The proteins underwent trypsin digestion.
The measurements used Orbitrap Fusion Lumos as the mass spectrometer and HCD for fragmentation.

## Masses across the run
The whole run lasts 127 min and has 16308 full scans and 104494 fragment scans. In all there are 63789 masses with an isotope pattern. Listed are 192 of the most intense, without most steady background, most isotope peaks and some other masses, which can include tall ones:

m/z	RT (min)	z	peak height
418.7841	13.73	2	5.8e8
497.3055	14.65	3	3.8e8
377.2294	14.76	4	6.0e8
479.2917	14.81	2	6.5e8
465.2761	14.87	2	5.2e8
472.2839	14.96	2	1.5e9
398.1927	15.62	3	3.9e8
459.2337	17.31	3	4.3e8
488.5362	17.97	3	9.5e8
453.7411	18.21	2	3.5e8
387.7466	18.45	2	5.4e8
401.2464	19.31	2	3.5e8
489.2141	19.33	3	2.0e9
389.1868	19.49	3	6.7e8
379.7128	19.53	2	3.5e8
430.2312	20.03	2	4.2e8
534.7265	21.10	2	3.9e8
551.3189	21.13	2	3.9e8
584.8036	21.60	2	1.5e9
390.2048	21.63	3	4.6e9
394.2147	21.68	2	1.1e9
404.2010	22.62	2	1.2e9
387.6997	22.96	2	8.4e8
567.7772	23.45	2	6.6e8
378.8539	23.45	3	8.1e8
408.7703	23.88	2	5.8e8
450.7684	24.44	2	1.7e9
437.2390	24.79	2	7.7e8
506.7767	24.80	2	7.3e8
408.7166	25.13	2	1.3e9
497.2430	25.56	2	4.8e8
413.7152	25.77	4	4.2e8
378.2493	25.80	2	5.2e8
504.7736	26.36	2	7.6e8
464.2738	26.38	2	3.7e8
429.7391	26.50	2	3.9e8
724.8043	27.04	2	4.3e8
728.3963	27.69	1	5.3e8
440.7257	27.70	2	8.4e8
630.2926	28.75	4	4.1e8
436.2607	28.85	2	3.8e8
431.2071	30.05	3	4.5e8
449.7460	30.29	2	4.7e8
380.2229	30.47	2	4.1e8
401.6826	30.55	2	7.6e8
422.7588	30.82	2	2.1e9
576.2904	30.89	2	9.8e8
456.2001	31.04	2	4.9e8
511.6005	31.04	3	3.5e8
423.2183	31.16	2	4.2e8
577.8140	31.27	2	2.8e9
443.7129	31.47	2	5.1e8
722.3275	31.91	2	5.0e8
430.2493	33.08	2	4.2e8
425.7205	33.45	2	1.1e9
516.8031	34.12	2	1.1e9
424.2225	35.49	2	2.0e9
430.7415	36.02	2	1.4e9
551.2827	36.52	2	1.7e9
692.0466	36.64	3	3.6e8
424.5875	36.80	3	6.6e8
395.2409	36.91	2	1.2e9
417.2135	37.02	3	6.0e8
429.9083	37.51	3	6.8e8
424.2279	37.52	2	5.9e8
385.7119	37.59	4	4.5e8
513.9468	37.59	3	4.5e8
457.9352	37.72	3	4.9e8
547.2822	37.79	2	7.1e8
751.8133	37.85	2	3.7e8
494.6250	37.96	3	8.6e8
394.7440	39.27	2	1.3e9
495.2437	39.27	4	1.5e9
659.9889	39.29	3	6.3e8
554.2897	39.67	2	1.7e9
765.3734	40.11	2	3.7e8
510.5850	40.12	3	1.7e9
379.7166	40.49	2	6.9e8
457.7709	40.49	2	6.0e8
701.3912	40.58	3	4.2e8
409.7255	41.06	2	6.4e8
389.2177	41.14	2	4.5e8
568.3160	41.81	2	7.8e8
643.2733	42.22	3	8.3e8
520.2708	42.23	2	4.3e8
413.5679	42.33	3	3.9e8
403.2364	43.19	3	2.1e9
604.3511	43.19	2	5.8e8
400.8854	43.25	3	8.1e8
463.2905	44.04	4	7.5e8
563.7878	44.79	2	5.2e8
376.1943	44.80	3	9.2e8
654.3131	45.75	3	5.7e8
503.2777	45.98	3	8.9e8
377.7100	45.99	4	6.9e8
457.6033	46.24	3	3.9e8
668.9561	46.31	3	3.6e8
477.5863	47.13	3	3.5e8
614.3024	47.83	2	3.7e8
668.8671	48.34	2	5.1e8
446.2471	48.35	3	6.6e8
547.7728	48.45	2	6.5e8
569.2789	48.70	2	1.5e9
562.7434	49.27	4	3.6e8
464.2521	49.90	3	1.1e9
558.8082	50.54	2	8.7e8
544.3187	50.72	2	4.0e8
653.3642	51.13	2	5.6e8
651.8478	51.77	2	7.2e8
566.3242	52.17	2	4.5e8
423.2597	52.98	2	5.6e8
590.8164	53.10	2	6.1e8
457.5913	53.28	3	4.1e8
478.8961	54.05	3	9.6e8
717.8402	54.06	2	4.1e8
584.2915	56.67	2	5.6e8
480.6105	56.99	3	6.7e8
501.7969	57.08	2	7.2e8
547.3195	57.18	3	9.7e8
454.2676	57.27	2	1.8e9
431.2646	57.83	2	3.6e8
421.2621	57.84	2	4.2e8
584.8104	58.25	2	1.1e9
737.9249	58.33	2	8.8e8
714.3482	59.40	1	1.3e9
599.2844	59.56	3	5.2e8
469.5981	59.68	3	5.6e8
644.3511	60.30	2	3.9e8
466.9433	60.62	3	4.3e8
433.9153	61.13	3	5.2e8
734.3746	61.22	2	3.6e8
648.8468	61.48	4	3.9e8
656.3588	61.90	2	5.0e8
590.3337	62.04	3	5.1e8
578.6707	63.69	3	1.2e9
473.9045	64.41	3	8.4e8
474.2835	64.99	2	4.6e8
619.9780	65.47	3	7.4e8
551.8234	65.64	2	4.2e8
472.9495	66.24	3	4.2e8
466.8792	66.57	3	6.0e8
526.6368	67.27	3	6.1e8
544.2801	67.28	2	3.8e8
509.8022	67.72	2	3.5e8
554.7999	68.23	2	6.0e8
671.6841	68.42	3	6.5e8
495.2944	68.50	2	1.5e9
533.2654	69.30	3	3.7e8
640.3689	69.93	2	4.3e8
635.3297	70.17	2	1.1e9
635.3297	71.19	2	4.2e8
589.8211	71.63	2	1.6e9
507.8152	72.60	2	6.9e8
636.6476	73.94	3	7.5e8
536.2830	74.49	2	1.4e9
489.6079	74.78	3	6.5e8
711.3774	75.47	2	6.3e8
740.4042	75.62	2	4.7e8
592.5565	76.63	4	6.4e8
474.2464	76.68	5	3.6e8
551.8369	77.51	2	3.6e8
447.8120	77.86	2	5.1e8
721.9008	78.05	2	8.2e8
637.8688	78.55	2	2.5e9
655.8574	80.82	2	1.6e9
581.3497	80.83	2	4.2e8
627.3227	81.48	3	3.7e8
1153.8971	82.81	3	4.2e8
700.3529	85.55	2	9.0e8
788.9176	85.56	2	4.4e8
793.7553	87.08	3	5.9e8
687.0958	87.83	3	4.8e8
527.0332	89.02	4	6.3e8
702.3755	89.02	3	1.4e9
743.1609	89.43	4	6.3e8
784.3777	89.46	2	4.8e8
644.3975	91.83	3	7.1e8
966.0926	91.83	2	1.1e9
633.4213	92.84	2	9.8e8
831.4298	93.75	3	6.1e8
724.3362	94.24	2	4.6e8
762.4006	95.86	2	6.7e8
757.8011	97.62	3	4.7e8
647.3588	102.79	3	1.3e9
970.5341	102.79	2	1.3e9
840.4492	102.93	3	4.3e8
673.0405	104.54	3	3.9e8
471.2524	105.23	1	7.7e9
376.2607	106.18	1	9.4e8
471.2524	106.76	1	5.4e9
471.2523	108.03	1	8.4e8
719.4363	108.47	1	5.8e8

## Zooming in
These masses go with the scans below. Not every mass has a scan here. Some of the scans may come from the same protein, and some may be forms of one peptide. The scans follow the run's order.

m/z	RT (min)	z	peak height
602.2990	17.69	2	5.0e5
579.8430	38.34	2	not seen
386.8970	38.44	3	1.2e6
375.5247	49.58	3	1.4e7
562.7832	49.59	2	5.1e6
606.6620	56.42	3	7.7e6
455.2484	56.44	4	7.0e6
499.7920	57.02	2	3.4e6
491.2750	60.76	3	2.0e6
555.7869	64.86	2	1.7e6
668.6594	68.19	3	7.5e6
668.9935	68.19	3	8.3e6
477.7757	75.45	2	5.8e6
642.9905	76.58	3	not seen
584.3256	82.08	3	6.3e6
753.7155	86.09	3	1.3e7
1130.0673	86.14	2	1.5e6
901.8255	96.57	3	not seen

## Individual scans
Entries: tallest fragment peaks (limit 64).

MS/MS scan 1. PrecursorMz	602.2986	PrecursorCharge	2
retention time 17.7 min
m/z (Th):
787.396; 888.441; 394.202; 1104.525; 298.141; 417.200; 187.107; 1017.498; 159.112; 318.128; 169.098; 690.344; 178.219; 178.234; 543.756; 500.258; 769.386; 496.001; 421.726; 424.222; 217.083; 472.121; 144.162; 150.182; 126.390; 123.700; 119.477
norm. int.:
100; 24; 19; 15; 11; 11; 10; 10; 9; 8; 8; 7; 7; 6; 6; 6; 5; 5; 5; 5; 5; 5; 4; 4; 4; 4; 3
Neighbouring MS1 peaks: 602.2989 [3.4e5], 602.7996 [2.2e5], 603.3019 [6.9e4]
Ranked matches:
- VSETPGQTEQK (very strong, 99%)
Annotation: a2 at 159.11, b2-18 at 169.10, b2 at 187.11, internal-SE at 217.08, b3-18 at 298.14, y7(2+) at 394.20, b4 at 417.20, y10-18(2+) at 543.76, y6 at 690.34, y7-18 at 769.39, y7 at 787.40, y8 at 888.44, y9 at 1017.50, y10 at 1104.53

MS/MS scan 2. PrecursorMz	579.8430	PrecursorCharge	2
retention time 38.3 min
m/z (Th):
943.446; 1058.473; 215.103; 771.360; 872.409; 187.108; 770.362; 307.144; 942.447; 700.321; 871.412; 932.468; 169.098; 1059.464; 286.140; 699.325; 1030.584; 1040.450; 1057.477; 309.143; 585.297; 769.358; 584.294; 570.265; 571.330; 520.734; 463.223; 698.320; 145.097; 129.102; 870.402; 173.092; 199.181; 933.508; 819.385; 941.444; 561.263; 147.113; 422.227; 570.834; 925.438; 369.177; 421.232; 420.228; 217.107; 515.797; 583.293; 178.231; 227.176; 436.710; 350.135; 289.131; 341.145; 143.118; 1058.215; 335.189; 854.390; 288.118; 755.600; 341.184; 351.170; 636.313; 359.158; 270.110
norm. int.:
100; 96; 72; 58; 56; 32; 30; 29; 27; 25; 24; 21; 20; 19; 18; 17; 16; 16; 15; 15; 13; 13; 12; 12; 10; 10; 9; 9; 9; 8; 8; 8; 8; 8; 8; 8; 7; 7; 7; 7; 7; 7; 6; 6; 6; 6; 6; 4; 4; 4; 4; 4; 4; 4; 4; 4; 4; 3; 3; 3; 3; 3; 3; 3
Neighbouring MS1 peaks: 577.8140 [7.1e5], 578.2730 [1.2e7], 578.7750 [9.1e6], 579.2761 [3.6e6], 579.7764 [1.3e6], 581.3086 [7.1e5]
Ranked matches:
- KPDGTVLLSTK (strong, 90%)
Annotation: y1-18 at 129.10, y1 at 147.11, y3 at 335.19, b3 at 341.18, y10(2+) at 515.80, prec-18(2+) at 570.83, prec-17(2+) at 571.33, y9 at 933.51, y10 at 1030.58
Likely also present: VDATADYIC(cam)K (2+), giving b2 at 215.10, b3 at 286.14, y2 at 307.14, y3 at 420.23, y4 at 583.29, y5 at 698.32, y6 at 769.36, y7 at 870.40, y8 at 941.44

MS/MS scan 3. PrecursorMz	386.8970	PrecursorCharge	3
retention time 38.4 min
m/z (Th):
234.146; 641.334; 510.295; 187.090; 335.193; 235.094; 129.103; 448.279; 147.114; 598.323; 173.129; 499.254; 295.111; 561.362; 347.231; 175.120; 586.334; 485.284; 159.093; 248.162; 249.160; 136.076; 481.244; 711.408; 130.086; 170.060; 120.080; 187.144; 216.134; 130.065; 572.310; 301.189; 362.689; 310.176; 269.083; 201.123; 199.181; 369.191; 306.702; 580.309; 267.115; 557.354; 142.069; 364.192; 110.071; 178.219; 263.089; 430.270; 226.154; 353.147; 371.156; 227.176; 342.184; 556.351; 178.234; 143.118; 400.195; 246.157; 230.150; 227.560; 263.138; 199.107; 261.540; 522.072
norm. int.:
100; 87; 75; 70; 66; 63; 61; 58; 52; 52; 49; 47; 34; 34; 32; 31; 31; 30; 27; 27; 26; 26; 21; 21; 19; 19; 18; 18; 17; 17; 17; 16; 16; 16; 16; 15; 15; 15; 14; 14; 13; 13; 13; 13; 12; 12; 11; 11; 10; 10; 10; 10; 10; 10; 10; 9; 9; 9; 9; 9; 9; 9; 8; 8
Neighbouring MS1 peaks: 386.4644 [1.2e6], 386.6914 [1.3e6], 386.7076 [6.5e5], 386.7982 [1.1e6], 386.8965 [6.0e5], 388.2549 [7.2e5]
Ranked matches:
- KPDGTVLLSTK (very strong, 99%)
Annotation: y1-18 at 129.10, y1-17 at 130.09, y1 at 147.11, b2 at 226.15, y2-18 at 230.15, y2 at 248.16, y3 at 335.19, internal-PDGT at 371.16, y4-18 at 430.27, y4 at 448.28, b5-18 at 481.24, b5 at 499.25, y5 at 561.36, b6-18 at 580.31, b6 at 598.32, b7 at 711.41

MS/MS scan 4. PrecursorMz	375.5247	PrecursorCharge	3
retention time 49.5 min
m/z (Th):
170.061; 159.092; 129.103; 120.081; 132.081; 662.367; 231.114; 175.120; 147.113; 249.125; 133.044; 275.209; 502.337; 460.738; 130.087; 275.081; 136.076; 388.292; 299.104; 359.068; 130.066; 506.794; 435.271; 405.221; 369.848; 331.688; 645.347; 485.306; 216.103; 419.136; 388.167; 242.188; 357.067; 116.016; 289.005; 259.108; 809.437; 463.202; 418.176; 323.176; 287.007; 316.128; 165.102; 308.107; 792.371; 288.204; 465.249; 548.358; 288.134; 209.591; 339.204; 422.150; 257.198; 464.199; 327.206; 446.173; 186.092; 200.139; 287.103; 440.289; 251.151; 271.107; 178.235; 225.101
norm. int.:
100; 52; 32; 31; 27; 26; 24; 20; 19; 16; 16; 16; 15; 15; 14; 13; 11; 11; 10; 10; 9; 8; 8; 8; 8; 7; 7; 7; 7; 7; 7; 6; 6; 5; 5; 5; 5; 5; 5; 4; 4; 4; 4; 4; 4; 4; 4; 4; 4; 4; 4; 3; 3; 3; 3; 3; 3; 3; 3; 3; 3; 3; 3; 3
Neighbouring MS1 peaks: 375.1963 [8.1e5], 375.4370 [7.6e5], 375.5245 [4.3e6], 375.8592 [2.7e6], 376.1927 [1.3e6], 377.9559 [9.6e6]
Ranked matches:
- WEFC(cam)NLKK (very strong, 99%)
Annotation: imm. F at 120.08, y1-18 at 129.10, y1-17 at 130.09, imm. C(cam) at 133.04, y1 at 147.11, imm. W at 159.09, y2-18 at 257.20, y2 at 275.21, a2 at 288.13, b2 at 316.13, y5-17(2+) at 323.18, y5(2+) at 331.69, prec-17(3+) at 369.85, internal-C(cam)NL at 388.17, y3 at 388.29, y6(2+) at 405.22, internal-FC(cam)N at 422.15, y7-18(2+) at 460.74, b3 at 463.20, y4-17 at 485.31, y4 at 502.34, y5-17 at 645.35, y5 at 662.37, y6 at 809.44

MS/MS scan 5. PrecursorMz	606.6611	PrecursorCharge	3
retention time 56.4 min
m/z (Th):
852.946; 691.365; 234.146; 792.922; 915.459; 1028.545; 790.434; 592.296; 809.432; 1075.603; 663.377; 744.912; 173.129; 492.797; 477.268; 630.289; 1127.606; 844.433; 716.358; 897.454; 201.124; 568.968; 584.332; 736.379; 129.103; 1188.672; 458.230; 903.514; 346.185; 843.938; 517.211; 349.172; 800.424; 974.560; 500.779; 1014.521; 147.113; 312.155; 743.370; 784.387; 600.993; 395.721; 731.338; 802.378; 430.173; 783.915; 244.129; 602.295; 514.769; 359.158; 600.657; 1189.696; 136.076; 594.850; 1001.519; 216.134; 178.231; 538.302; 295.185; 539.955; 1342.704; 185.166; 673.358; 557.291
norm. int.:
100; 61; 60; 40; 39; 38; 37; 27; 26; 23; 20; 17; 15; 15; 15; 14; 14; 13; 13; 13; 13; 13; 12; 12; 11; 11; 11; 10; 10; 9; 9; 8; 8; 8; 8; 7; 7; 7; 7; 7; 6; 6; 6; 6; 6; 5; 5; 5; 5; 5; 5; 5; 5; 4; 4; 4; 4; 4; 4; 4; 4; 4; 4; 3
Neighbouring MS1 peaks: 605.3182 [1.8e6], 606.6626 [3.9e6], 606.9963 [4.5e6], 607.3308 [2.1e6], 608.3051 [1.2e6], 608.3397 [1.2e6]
Ranked matches:
- ISEYHLTALVVDKDSK (very strong, 99%)
Annotation: y1-18 at 129.10, imm. Y at 136.08, y1 at 147.11, a2 at 173.13, b2 at 201.12, y2-18 at 216.13, y2 at 234.15, internal-DK at 244.13, b3-18 at 312.16, y6(2+) at 346.19, y3 at 349.17, internal-DKD at 359.16, y7(2+) at 395.72, internal-EYH at 430.17, b8(2+) at 458.23, y4 at 477.27, b9(2+) at 514.77, y10(2+) at 538.30, y14(3+) at 539.96, y15(3+) at 568.97, y5 at 592.30, y11(2+) at 594.85, prec-18(3+) at 600.66, prec-17(3+) at 600.99, a5 at 602.30, b5 at 630.29, y12(2+) at 663.38, y6-18 at 673.36, y6 at 691.37, b6 at 743.37, y13(2+) at 744.91, b14-18(2+) at 783.92, y7 at 790.43, b14(2+) at 792.92, y14-18(2+) at 800.42, y14(2+) at 809.43, y15-18(2+) at 843.94, b7 at 844.43, y15(2+) at 852.95, b8-18 at 897.45, y8 at 903.51, b8 at 915.46, y9 at 974.56, b9 at 1028.55, y10 at 1075.60, b10 at 1127.61, y11 at 1188.67

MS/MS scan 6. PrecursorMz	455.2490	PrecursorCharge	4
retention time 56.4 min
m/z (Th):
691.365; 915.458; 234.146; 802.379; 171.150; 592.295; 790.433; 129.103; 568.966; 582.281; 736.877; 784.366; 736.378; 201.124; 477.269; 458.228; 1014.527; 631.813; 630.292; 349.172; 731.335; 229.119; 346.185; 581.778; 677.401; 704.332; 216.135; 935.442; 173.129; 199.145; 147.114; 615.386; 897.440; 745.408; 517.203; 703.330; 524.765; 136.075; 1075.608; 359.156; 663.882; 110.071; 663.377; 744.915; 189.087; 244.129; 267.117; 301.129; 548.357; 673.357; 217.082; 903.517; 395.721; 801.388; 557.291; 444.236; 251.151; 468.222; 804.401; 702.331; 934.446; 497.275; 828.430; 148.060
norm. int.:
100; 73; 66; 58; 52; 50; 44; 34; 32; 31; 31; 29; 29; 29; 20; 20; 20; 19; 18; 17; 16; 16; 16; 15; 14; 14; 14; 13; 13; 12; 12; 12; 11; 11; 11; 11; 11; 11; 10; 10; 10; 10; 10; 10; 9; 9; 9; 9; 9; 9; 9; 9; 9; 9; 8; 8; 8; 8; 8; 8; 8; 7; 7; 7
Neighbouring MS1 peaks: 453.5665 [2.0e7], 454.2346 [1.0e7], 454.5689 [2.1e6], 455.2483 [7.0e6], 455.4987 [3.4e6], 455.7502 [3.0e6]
Same neutral mass as scan 5, in a different charge state and at about the same time. Recurring here: that scan's y6(2+), y7, y7(2+), y8, y10, y12(2+), y13(2+) and y15(3+).
Ranked matches:
- ISEYHLTALVVDKDSK (very strong, 99%)
Annotation: imm. H at 110.07, y1-18 at 129.10, imm. Y at 136.08, y1 at 147.11, internal-VV-28 at 171.15, a2 at 173.13, internal-SE-28 at 189.09, internal-VV at 199.15, b2 at 201.12, y2-18 at 216.14, internal-SE at 217.08, y2 at 234.15, internal-DK at 244.13, internal-HL at 251.15, internal-YH at 301.13, y6(2+) at 346.19, y3 at 349.17, internal-DKD at 359.16, y7(2+) at 395.72, b8(2+) at 458.23, y4 at 477.27, internal-SEYH at 517.20, y15(3+) at 568.97, y5 at 592.30, b5 at 630.29, y12(2+) at 663.38, y12(2+) 13C at 663.88, y6-18 at 673.36, y6 at 691.37, y13(2+) at 744.92, y7 at 790.43, y8 at 903.52, b8 at 915.46, y10 at 1075.61

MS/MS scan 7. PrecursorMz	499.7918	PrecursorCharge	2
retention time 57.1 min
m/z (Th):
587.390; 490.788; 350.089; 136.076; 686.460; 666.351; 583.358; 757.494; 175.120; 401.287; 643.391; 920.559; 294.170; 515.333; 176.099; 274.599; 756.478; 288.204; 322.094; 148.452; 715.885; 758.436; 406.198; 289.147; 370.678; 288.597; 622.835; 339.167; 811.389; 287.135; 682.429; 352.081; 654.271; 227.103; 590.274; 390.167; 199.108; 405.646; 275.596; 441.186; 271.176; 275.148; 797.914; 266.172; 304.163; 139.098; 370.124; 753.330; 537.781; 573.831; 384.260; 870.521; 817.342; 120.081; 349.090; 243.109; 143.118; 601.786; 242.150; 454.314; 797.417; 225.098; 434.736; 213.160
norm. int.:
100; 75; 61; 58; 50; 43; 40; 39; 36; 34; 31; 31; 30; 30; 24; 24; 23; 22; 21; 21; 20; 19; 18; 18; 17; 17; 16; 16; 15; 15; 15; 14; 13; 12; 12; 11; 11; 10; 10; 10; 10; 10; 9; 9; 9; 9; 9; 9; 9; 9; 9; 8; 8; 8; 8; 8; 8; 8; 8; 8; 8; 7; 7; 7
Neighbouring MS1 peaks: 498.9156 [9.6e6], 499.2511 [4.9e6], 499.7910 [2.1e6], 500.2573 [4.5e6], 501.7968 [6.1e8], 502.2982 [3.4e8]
Ranked matches:
- QNLQNLLR (very strong, 99%)
Annotation: y1 at 175.12, b2-18 at 225.10, b2 at 243.11, y2-17 at 271.18, y2 at 288.20, b3-17 at 339.17, y3-17 at 384.26, y3 at 401.29, prec-18(2+) at 490.79, y4 at 515.33, y5 at 643.39, y6 at 756.48, y7 at 870.52

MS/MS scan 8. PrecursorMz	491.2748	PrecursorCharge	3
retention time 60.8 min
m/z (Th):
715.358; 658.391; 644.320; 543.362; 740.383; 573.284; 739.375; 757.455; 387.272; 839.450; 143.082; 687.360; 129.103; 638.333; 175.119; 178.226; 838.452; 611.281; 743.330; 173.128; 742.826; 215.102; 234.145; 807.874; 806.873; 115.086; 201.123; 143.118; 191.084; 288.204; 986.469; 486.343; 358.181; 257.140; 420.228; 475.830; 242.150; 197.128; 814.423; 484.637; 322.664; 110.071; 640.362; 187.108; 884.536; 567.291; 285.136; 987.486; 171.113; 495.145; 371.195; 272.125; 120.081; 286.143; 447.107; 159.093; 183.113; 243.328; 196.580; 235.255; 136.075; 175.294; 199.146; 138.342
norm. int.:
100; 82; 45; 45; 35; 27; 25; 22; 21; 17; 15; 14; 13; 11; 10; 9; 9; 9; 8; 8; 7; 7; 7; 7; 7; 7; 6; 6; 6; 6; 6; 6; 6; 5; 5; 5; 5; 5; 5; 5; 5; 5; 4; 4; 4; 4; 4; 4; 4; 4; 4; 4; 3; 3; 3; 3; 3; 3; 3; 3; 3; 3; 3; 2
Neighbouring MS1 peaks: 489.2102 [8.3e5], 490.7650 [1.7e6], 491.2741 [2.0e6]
Ranked matches:
- RMAVDAAVDGVVIR (very strong, 99%)
Annotation: internal-AV-28 at 143.12, internal-AV at 171.11, y1 at 175.12, internal-VD-28 at 187.11, internal-VV at 199.15, internal-VD at 215.10, internal-VDG at 272.13, y2 at 288.20, b6(2+) at 322.66, b7(2+) at 358.18, internal-VDGV at 371.20, y3 at 387.27, y4 at 486.34, y5 at 543.36, b5 at 573.28, b6 at 644.32, y6 at 658.39, a7 at 687.36, b7 at 715.36, y7 at 757.46, b8 at 814.42, b10 at 986.47
Likely also present: AAVTAFWSK (2+), giving b2 at 143.08, y2 at 234.15, b3 at 242.15, y3 at 420.23, y4 at 567.29, y5 at 638.33, y6 at 739.38, y7 at 838.45

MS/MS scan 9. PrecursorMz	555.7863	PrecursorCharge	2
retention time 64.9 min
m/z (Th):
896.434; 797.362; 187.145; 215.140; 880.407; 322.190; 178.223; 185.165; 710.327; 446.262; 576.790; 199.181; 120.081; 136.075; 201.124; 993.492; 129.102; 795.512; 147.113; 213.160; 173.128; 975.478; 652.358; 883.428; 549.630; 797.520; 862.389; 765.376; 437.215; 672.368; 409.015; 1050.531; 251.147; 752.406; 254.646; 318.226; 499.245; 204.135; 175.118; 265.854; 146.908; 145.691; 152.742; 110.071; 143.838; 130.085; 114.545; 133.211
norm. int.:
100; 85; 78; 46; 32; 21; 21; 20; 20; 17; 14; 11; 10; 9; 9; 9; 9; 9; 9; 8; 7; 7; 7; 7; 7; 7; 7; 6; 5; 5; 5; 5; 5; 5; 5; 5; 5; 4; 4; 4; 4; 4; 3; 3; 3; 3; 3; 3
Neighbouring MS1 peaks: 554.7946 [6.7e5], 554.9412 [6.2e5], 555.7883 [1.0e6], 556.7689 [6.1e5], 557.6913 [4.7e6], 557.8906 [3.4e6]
Ranked matches:
- TLVSC(cam)IDFR (very strong, 99%)
Annotation: imm. F at 120.08, y1 at 175.12, internal-LV-28 at 185.17, a2 at 187.15, internal-LV at 213.16, b2 at 215.14, y2 at 322.19, y3 at 437.22, y5 at 710.33, y6 at 797.36, y7 at 896.43

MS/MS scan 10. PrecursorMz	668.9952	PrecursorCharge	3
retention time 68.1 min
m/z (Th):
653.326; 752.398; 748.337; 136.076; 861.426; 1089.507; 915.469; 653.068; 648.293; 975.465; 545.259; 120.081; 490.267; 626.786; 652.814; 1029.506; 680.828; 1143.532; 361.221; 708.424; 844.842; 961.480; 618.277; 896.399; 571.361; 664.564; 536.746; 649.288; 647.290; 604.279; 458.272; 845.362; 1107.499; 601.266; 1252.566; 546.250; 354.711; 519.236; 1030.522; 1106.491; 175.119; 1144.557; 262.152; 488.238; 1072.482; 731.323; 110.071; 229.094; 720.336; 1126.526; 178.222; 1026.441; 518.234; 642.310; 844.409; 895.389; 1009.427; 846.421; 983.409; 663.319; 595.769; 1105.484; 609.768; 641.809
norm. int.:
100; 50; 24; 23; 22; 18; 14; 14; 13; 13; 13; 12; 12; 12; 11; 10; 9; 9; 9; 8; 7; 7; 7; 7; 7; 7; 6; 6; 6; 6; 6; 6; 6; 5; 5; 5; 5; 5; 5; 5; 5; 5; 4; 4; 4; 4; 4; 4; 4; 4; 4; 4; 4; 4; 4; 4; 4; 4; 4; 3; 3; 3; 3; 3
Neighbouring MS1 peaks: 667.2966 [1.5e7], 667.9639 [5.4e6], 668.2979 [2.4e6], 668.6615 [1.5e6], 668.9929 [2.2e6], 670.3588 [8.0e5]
Ranked matches:
- NNRESFLNNYVYEVSR at M+1 (very strong, 99%)
Annotation: imm. F at 120.08, imm. Y at 136.08, y1 at 175.12, b2 at 229.09, y2 at 262.15, y3 at 361.22, b8(2+) at 488.24, y4 at 490.27, b9-17(2+) at 536.75, b9(2+) at 545.26, b5 at 601.27, b10-17(2+) at 618.28, b10(2+) at 626.79, y5 at 653.33, b6-17 at 731.32, b6 at 748.34, y6 at 752.40, b7-17 at 844.41, b7 at 861.43, y7 at 915.47, b8 at 975.47, y8 at 1029.51, b9-17 at 1072.48, b9 at 1089.51, y9-17 at 1126.53, y9 at 1143.53, b10 at 1252.57

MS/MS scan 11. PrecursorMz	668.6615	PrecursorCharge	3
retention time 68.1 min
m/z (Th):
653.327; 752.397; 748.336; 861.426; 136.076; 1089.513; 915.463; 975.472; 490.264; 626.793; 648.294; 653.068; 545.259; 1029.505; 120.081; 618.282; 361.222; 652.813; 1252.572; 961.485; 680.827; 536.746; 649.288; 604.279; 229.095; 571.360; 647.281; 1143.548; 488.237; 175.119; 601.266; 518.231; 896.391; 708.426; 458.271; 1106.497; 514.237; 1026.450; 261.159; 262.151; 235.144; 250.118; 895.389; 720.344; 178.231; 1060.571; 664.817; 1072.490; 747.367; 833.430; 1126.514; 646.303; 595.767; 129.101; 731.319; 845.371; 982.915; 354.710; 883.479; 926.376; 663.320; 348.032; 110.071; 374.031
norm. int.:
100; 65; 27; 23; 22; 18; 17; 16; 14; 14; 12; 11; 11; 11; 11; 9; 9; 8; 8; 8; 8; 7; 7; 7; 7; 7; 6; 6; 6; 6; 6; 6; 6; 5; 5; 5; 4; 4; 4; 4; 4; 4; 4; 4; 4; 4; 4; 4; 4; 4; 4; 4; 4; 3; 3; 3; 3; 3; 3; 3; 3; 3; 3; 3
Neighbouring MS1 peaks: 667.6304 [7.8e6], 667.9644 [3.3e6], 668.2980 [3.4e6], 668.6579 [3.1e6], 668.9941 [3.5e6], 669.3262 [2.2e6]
Ranked matches:
- NNRESFLNNYVYEVSR (very strong, 99%)
Annotation: imm. F at 120.08, imm. Y at 136.08, y1 at 175.12, b2 at 229.10, internal-FL at 261.16, y2 at 262.15, y3 at 361.22, b8(2+) at 488.24, y4 at 490.26, b4 at 514.24, b9-17(2+) at 536.75, b9(2+) at 545.26, b5 at 601.27, b10-17(2+) at 618.28, b10(2+) at 626.79, y5 at 653.33, a6 at 720.34, b6-17 at 731.32, b6 at 748.34, y6 at 752.40, a7 at 833.43, b7 at 861.43, y7 at 915.46, b8 at 975.47, y8 at 1029.51, b9-17 at 1072.49, b9 at 1089.51, y9-17 at 1126.51, y9 at 1143.55, b10 at 1252.57

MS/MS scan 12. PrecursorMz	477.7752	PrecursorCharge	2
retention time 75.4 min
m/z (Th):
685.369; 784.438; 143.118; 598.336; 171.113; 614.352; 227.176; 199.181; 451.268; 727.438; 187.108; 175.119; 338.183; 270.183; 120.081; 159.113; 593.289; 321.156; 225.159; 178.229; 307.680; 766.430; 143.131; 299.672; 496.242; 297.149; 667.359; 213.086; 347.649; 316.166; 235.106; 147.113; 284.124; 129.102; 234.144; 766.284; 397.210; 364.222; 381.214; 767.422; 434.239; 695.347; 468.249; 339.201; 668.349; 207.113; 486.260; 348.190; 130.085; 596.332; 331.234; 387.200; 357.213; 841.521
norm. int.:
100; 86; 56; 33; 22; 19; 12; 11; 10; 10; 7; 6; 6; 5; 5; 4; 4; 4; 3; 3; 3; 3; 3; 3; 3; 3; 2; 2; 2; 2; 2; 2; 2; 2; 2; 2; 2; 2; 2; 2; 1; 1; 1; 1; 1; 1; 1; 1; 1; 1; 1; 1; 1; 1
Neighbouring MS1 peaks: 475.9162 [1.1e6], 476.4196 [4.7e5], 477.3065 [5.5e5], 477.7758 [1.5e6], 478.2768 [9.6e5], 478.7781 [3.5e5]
Ranked matches:
- GIVSFLYR (very strong, 99%)
Annotation: imm. F at 120.08, a2 at 143.12, internal-VS-28 at 159.11, b2 at 171.11, y1 at 175.12, internal-VS at 187.11, internal-SF-28 at 207.11, internal-SF at 235.11, b3 at 270.18, y4(2+) at 299.67, y2-17 at 321.16, y2 at 338.18, b4-18 at 339.20, internal-SFL at 348.19, b4 at 357.21, y3-17 at 434.24, y3 at 451.27, y4 at 598.34, y5-18 at 667.36, y5 at 685.37, y6-18 at 766.43, y6 at 784.44

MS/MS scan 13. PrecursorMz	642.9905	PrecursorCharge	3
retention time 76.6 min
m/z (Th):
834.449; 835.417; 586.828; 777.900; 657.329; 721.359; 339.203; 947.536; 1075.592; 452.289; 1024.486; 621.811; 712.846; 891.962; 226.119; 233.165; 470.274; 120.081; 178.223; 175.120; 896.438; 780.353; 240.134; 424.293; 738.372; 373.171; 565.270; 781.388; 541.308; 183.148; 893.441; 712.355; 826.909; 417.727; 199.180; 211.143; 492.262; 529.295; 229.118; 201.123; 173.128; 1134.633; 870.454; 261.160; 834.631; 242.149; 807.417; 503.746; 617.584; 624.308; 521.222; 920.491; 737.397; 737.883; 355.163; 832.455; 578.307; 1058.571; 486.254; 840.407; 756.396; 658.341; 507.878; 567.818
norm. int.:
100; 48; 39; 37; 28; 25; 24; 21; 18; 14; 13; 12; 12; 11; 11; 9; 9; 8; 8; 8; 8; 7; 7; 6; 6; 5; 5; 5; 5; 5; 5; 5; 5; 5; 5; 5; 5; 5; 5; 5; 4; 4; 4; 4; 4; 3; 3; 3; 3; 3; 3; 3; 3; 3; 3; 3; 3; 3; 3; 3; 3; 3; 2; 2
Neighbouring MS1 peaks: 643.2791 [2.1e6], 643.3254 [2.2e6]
Ranked matches:
- GSLDLQALYLDEYRDR (very strong, 99%)
Annotation: y1 at 175.12, b3-18 at 240.13, b4-18 at 355.16, b4 at 373.17, b5 at 486.25, internal-YLDE at 521.22, y8(2+) at 565.27, y9(2+) at 621.81, y10(2+) at 657.33, y11-18(2+) at 712.36, y11-17(2+) at 712.85, y11(2+) at 721.36, y12(2+) at 777.90, y13-17(2+) at 826.91, y13(2+) at 835.42, y14(2+) at 891.96
Likely also present: LPQLPITNFSR (2+), giving b2 at 211.14, b3 at 339.20, b4 at 452.29, y5 at 624.31, y6 at 737.40, y7 at 834.45, y8 at 947.54, y9 at 1075.59

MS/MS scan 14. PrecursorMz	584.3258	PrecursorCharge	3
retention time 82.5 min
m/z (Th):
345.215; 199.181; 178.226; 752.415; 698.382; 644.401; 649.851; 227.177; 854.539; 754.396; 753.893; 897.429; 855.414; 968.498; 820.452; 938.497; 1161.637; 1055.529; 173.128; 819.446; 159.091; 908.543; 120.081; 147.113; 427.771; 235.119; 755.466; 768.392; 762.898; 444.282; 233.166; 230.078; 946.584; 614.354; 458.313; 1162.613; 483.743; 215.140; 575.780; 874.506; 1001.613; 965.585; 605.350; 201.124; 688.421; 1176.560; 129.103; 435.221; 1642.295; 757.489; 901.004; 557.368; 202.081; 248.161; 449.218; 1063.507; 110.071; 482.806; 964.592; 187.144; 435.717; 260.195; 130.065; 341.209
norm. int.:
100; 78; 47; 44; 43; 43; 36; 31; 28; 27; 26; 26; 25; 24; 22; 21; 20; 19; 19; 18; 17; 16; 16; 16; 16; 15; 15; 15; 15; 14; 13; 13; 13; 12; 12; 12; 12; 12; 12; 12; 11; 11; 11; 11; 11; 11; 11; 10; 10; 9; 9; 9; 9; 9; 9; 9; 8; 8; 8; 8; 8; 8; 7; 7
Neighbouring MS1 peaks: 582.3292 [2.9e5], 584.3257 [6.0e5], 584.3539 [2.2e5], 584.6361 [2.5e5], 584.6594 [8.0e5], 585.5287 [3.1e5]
Ranked matches:
- LLEPHC(cam)FPLSLVPTK (very strong, 99%)
Annotation: imm. H at 110.07, imm. F at 120.08, y1-18 at 129.10, y1 at 147.11, internal-LS-28 at 173.13, a2 at 199.18, internal-LS at 201.12, b2 at 227.18, internal-PH at 235.12, y2 at 248.16, y3 at 345.22, y8(2+) at 427.77, y4 at 444.28, b7(2+) at 449.22, y5 at 557.37, y6 at 644.40, y11(2+) at 649.85, y12(2+) at 698.38, b13(2+) at 752.42, y13-18(2+) at 753.89, y13-17(2+) at 754.40, y7 at 757.49, y13(2+) at 762.90, y14(2+) at 819.45, y8 at 854.54, b7 at 897.43, y9 at 1001.61, y10 at 1161.64

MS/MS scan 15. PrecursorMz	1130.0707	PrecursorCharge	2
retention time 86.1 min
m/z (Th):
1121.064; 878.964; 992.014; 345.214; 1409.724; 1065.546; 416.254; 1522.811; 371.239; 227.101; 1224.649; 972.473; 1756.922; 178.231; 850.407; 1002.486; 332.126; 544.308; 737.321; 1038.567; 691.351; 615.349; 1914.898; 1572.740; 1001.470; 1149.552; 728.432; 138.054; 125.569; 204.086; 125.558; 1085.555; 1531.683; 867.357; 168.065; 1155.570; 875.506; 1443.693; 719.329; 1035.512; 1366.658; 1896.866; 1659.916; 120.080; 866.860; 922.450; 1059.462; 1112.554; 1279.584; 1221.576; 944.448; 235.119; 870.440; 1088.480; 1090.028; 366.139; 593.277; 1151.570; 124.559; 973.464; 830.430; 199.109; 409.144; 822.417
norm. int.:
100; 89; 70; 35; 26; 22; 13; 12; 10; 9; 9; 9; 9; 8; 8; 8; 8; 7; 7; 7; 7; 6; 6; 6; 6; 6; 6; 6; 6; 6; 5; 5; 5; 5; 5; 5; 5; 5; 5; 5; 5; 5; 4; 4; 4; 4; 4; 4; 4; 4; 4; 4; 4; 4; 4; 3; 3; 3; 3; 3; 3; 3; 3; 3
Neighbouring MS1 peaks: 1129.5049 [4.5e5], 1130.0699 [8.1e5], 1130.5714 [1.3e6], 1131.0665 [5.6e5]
Ranked matches:
- EFPEPHLGQWYFIAGAAPTK (very strong, 99%)
Annotation: imm. F at 120.08, internal-PT at 199.11, internal-PE at 227.10, internal-PH at 235.12, y3 at 345.21, y4 at 416.25, y6 at 544.31, y7 at 615.35, b6-18 at 719.33, y8 at 728.43, b6 at 737.32, a7 at 822.42, y15(2+) at 830.43, b7 at 850.41, y16-17(2+) at 870.44, y9 at 875.51, y16(2+) at 878.96, b16(2+) at 922.45, y18(2+) at 992.01, y10 at 1038.57, y19(2+) at 1065.55, prec-18(2+) at 1121.06, b10 at 1221.58, y11 at 1224.65, y13 at 1409.72, y14 at 1522.81, b12 at 1531.68, y16 at 1756.92, b17 at 1914.90
Likely also present: AMELLQEEDLIEEDDIPVR (2+), giving b3 at 332.13, y3 at 371.24, b8 at 944.45, y8 at 972.47, y9 at 1085.56

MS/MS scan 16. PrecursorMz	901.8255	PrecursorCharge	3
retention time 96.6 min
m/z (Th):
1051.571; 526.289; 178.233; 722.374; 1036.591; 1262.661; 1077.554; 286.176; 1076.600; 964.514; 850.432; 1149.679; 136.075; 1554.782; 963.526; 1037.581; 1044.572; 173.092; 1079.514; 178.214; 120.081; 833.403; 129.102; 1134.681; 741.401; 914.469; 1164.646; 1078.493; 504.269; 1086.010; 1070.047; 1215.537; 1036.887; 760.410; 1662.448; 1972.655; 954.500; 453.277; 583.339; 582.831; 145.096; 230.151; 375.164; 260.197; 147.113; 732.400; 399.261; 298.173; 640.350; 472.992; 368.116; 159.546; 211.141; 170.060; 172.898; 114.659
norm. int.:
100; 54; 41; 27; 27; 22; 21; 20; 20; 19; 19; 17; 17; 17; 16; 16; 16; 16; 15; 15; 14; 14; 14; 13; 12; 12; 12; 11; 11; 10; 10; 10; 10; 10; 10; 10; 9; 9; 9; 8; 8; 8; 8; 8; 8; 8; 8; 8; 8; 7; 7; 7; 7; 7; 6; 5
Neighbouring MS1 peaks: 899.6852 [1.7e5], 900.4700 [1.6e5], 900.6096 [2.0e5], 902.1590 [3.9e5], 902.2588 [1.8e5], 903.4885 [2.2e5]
Ranked matches:
- TKPLLEPGTVLYEGELLQFAEDIK (strong, 90%)
Annotation: imm. F at 120.08, y1-18 at 129.10, imm. Y at 136.08, y1 at 147.11, b2 at 230.15, y2 at 260.20, y4 at 504.27, y6 at 722.37, b14-17(2+) at 741.40, y7-17 at 833.40, y7 at 850.43, y17-17(2+) at 954.50, y8 at 963.53, b10 at 1036.59, y9 at 1076.60, b11 at 1149.68, y11 at 1262.66, y13 at 1554.78

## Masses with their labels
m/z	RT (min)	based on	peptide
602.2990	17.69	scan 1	VSETPGQTEQK
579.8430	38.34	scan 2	KPDGTVLLSTK
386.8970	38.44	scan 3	KPDGTVLLSTK
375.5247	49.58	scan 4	WEFC(cam)NLKK
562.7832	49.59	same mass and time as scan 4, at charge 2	WEFC(cam)NLKK
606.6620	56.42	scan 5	ISEYHLTALVVDKDSK
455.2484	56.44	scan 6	ISEYHLTALVVDKDSK
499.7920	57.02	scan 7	QNLQNLLR
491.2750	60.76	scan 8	RMAVDAAVDGVVIR
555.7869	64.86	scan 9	TLVSC(cam)IDFR
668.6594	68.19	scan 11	NNRESFLNNYVYEVSR
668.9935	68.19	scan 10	NNRESFLNNYVYEVSR at M+1
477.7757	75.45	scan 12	GIVSFLYR
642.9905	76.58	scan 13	GSLDLQALYLDEYRDR
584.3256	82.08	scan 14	LLEPHC(cam)FPLSLVPTK
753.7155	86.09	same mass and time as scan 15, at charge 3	EFPEPHLGQWYFIAGAAPTK
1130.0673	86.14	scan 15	EFPEPHLGQWYFIAGAAPTK
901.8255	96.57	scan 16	TKPLLEPGTVLYEGELLQFAEDIK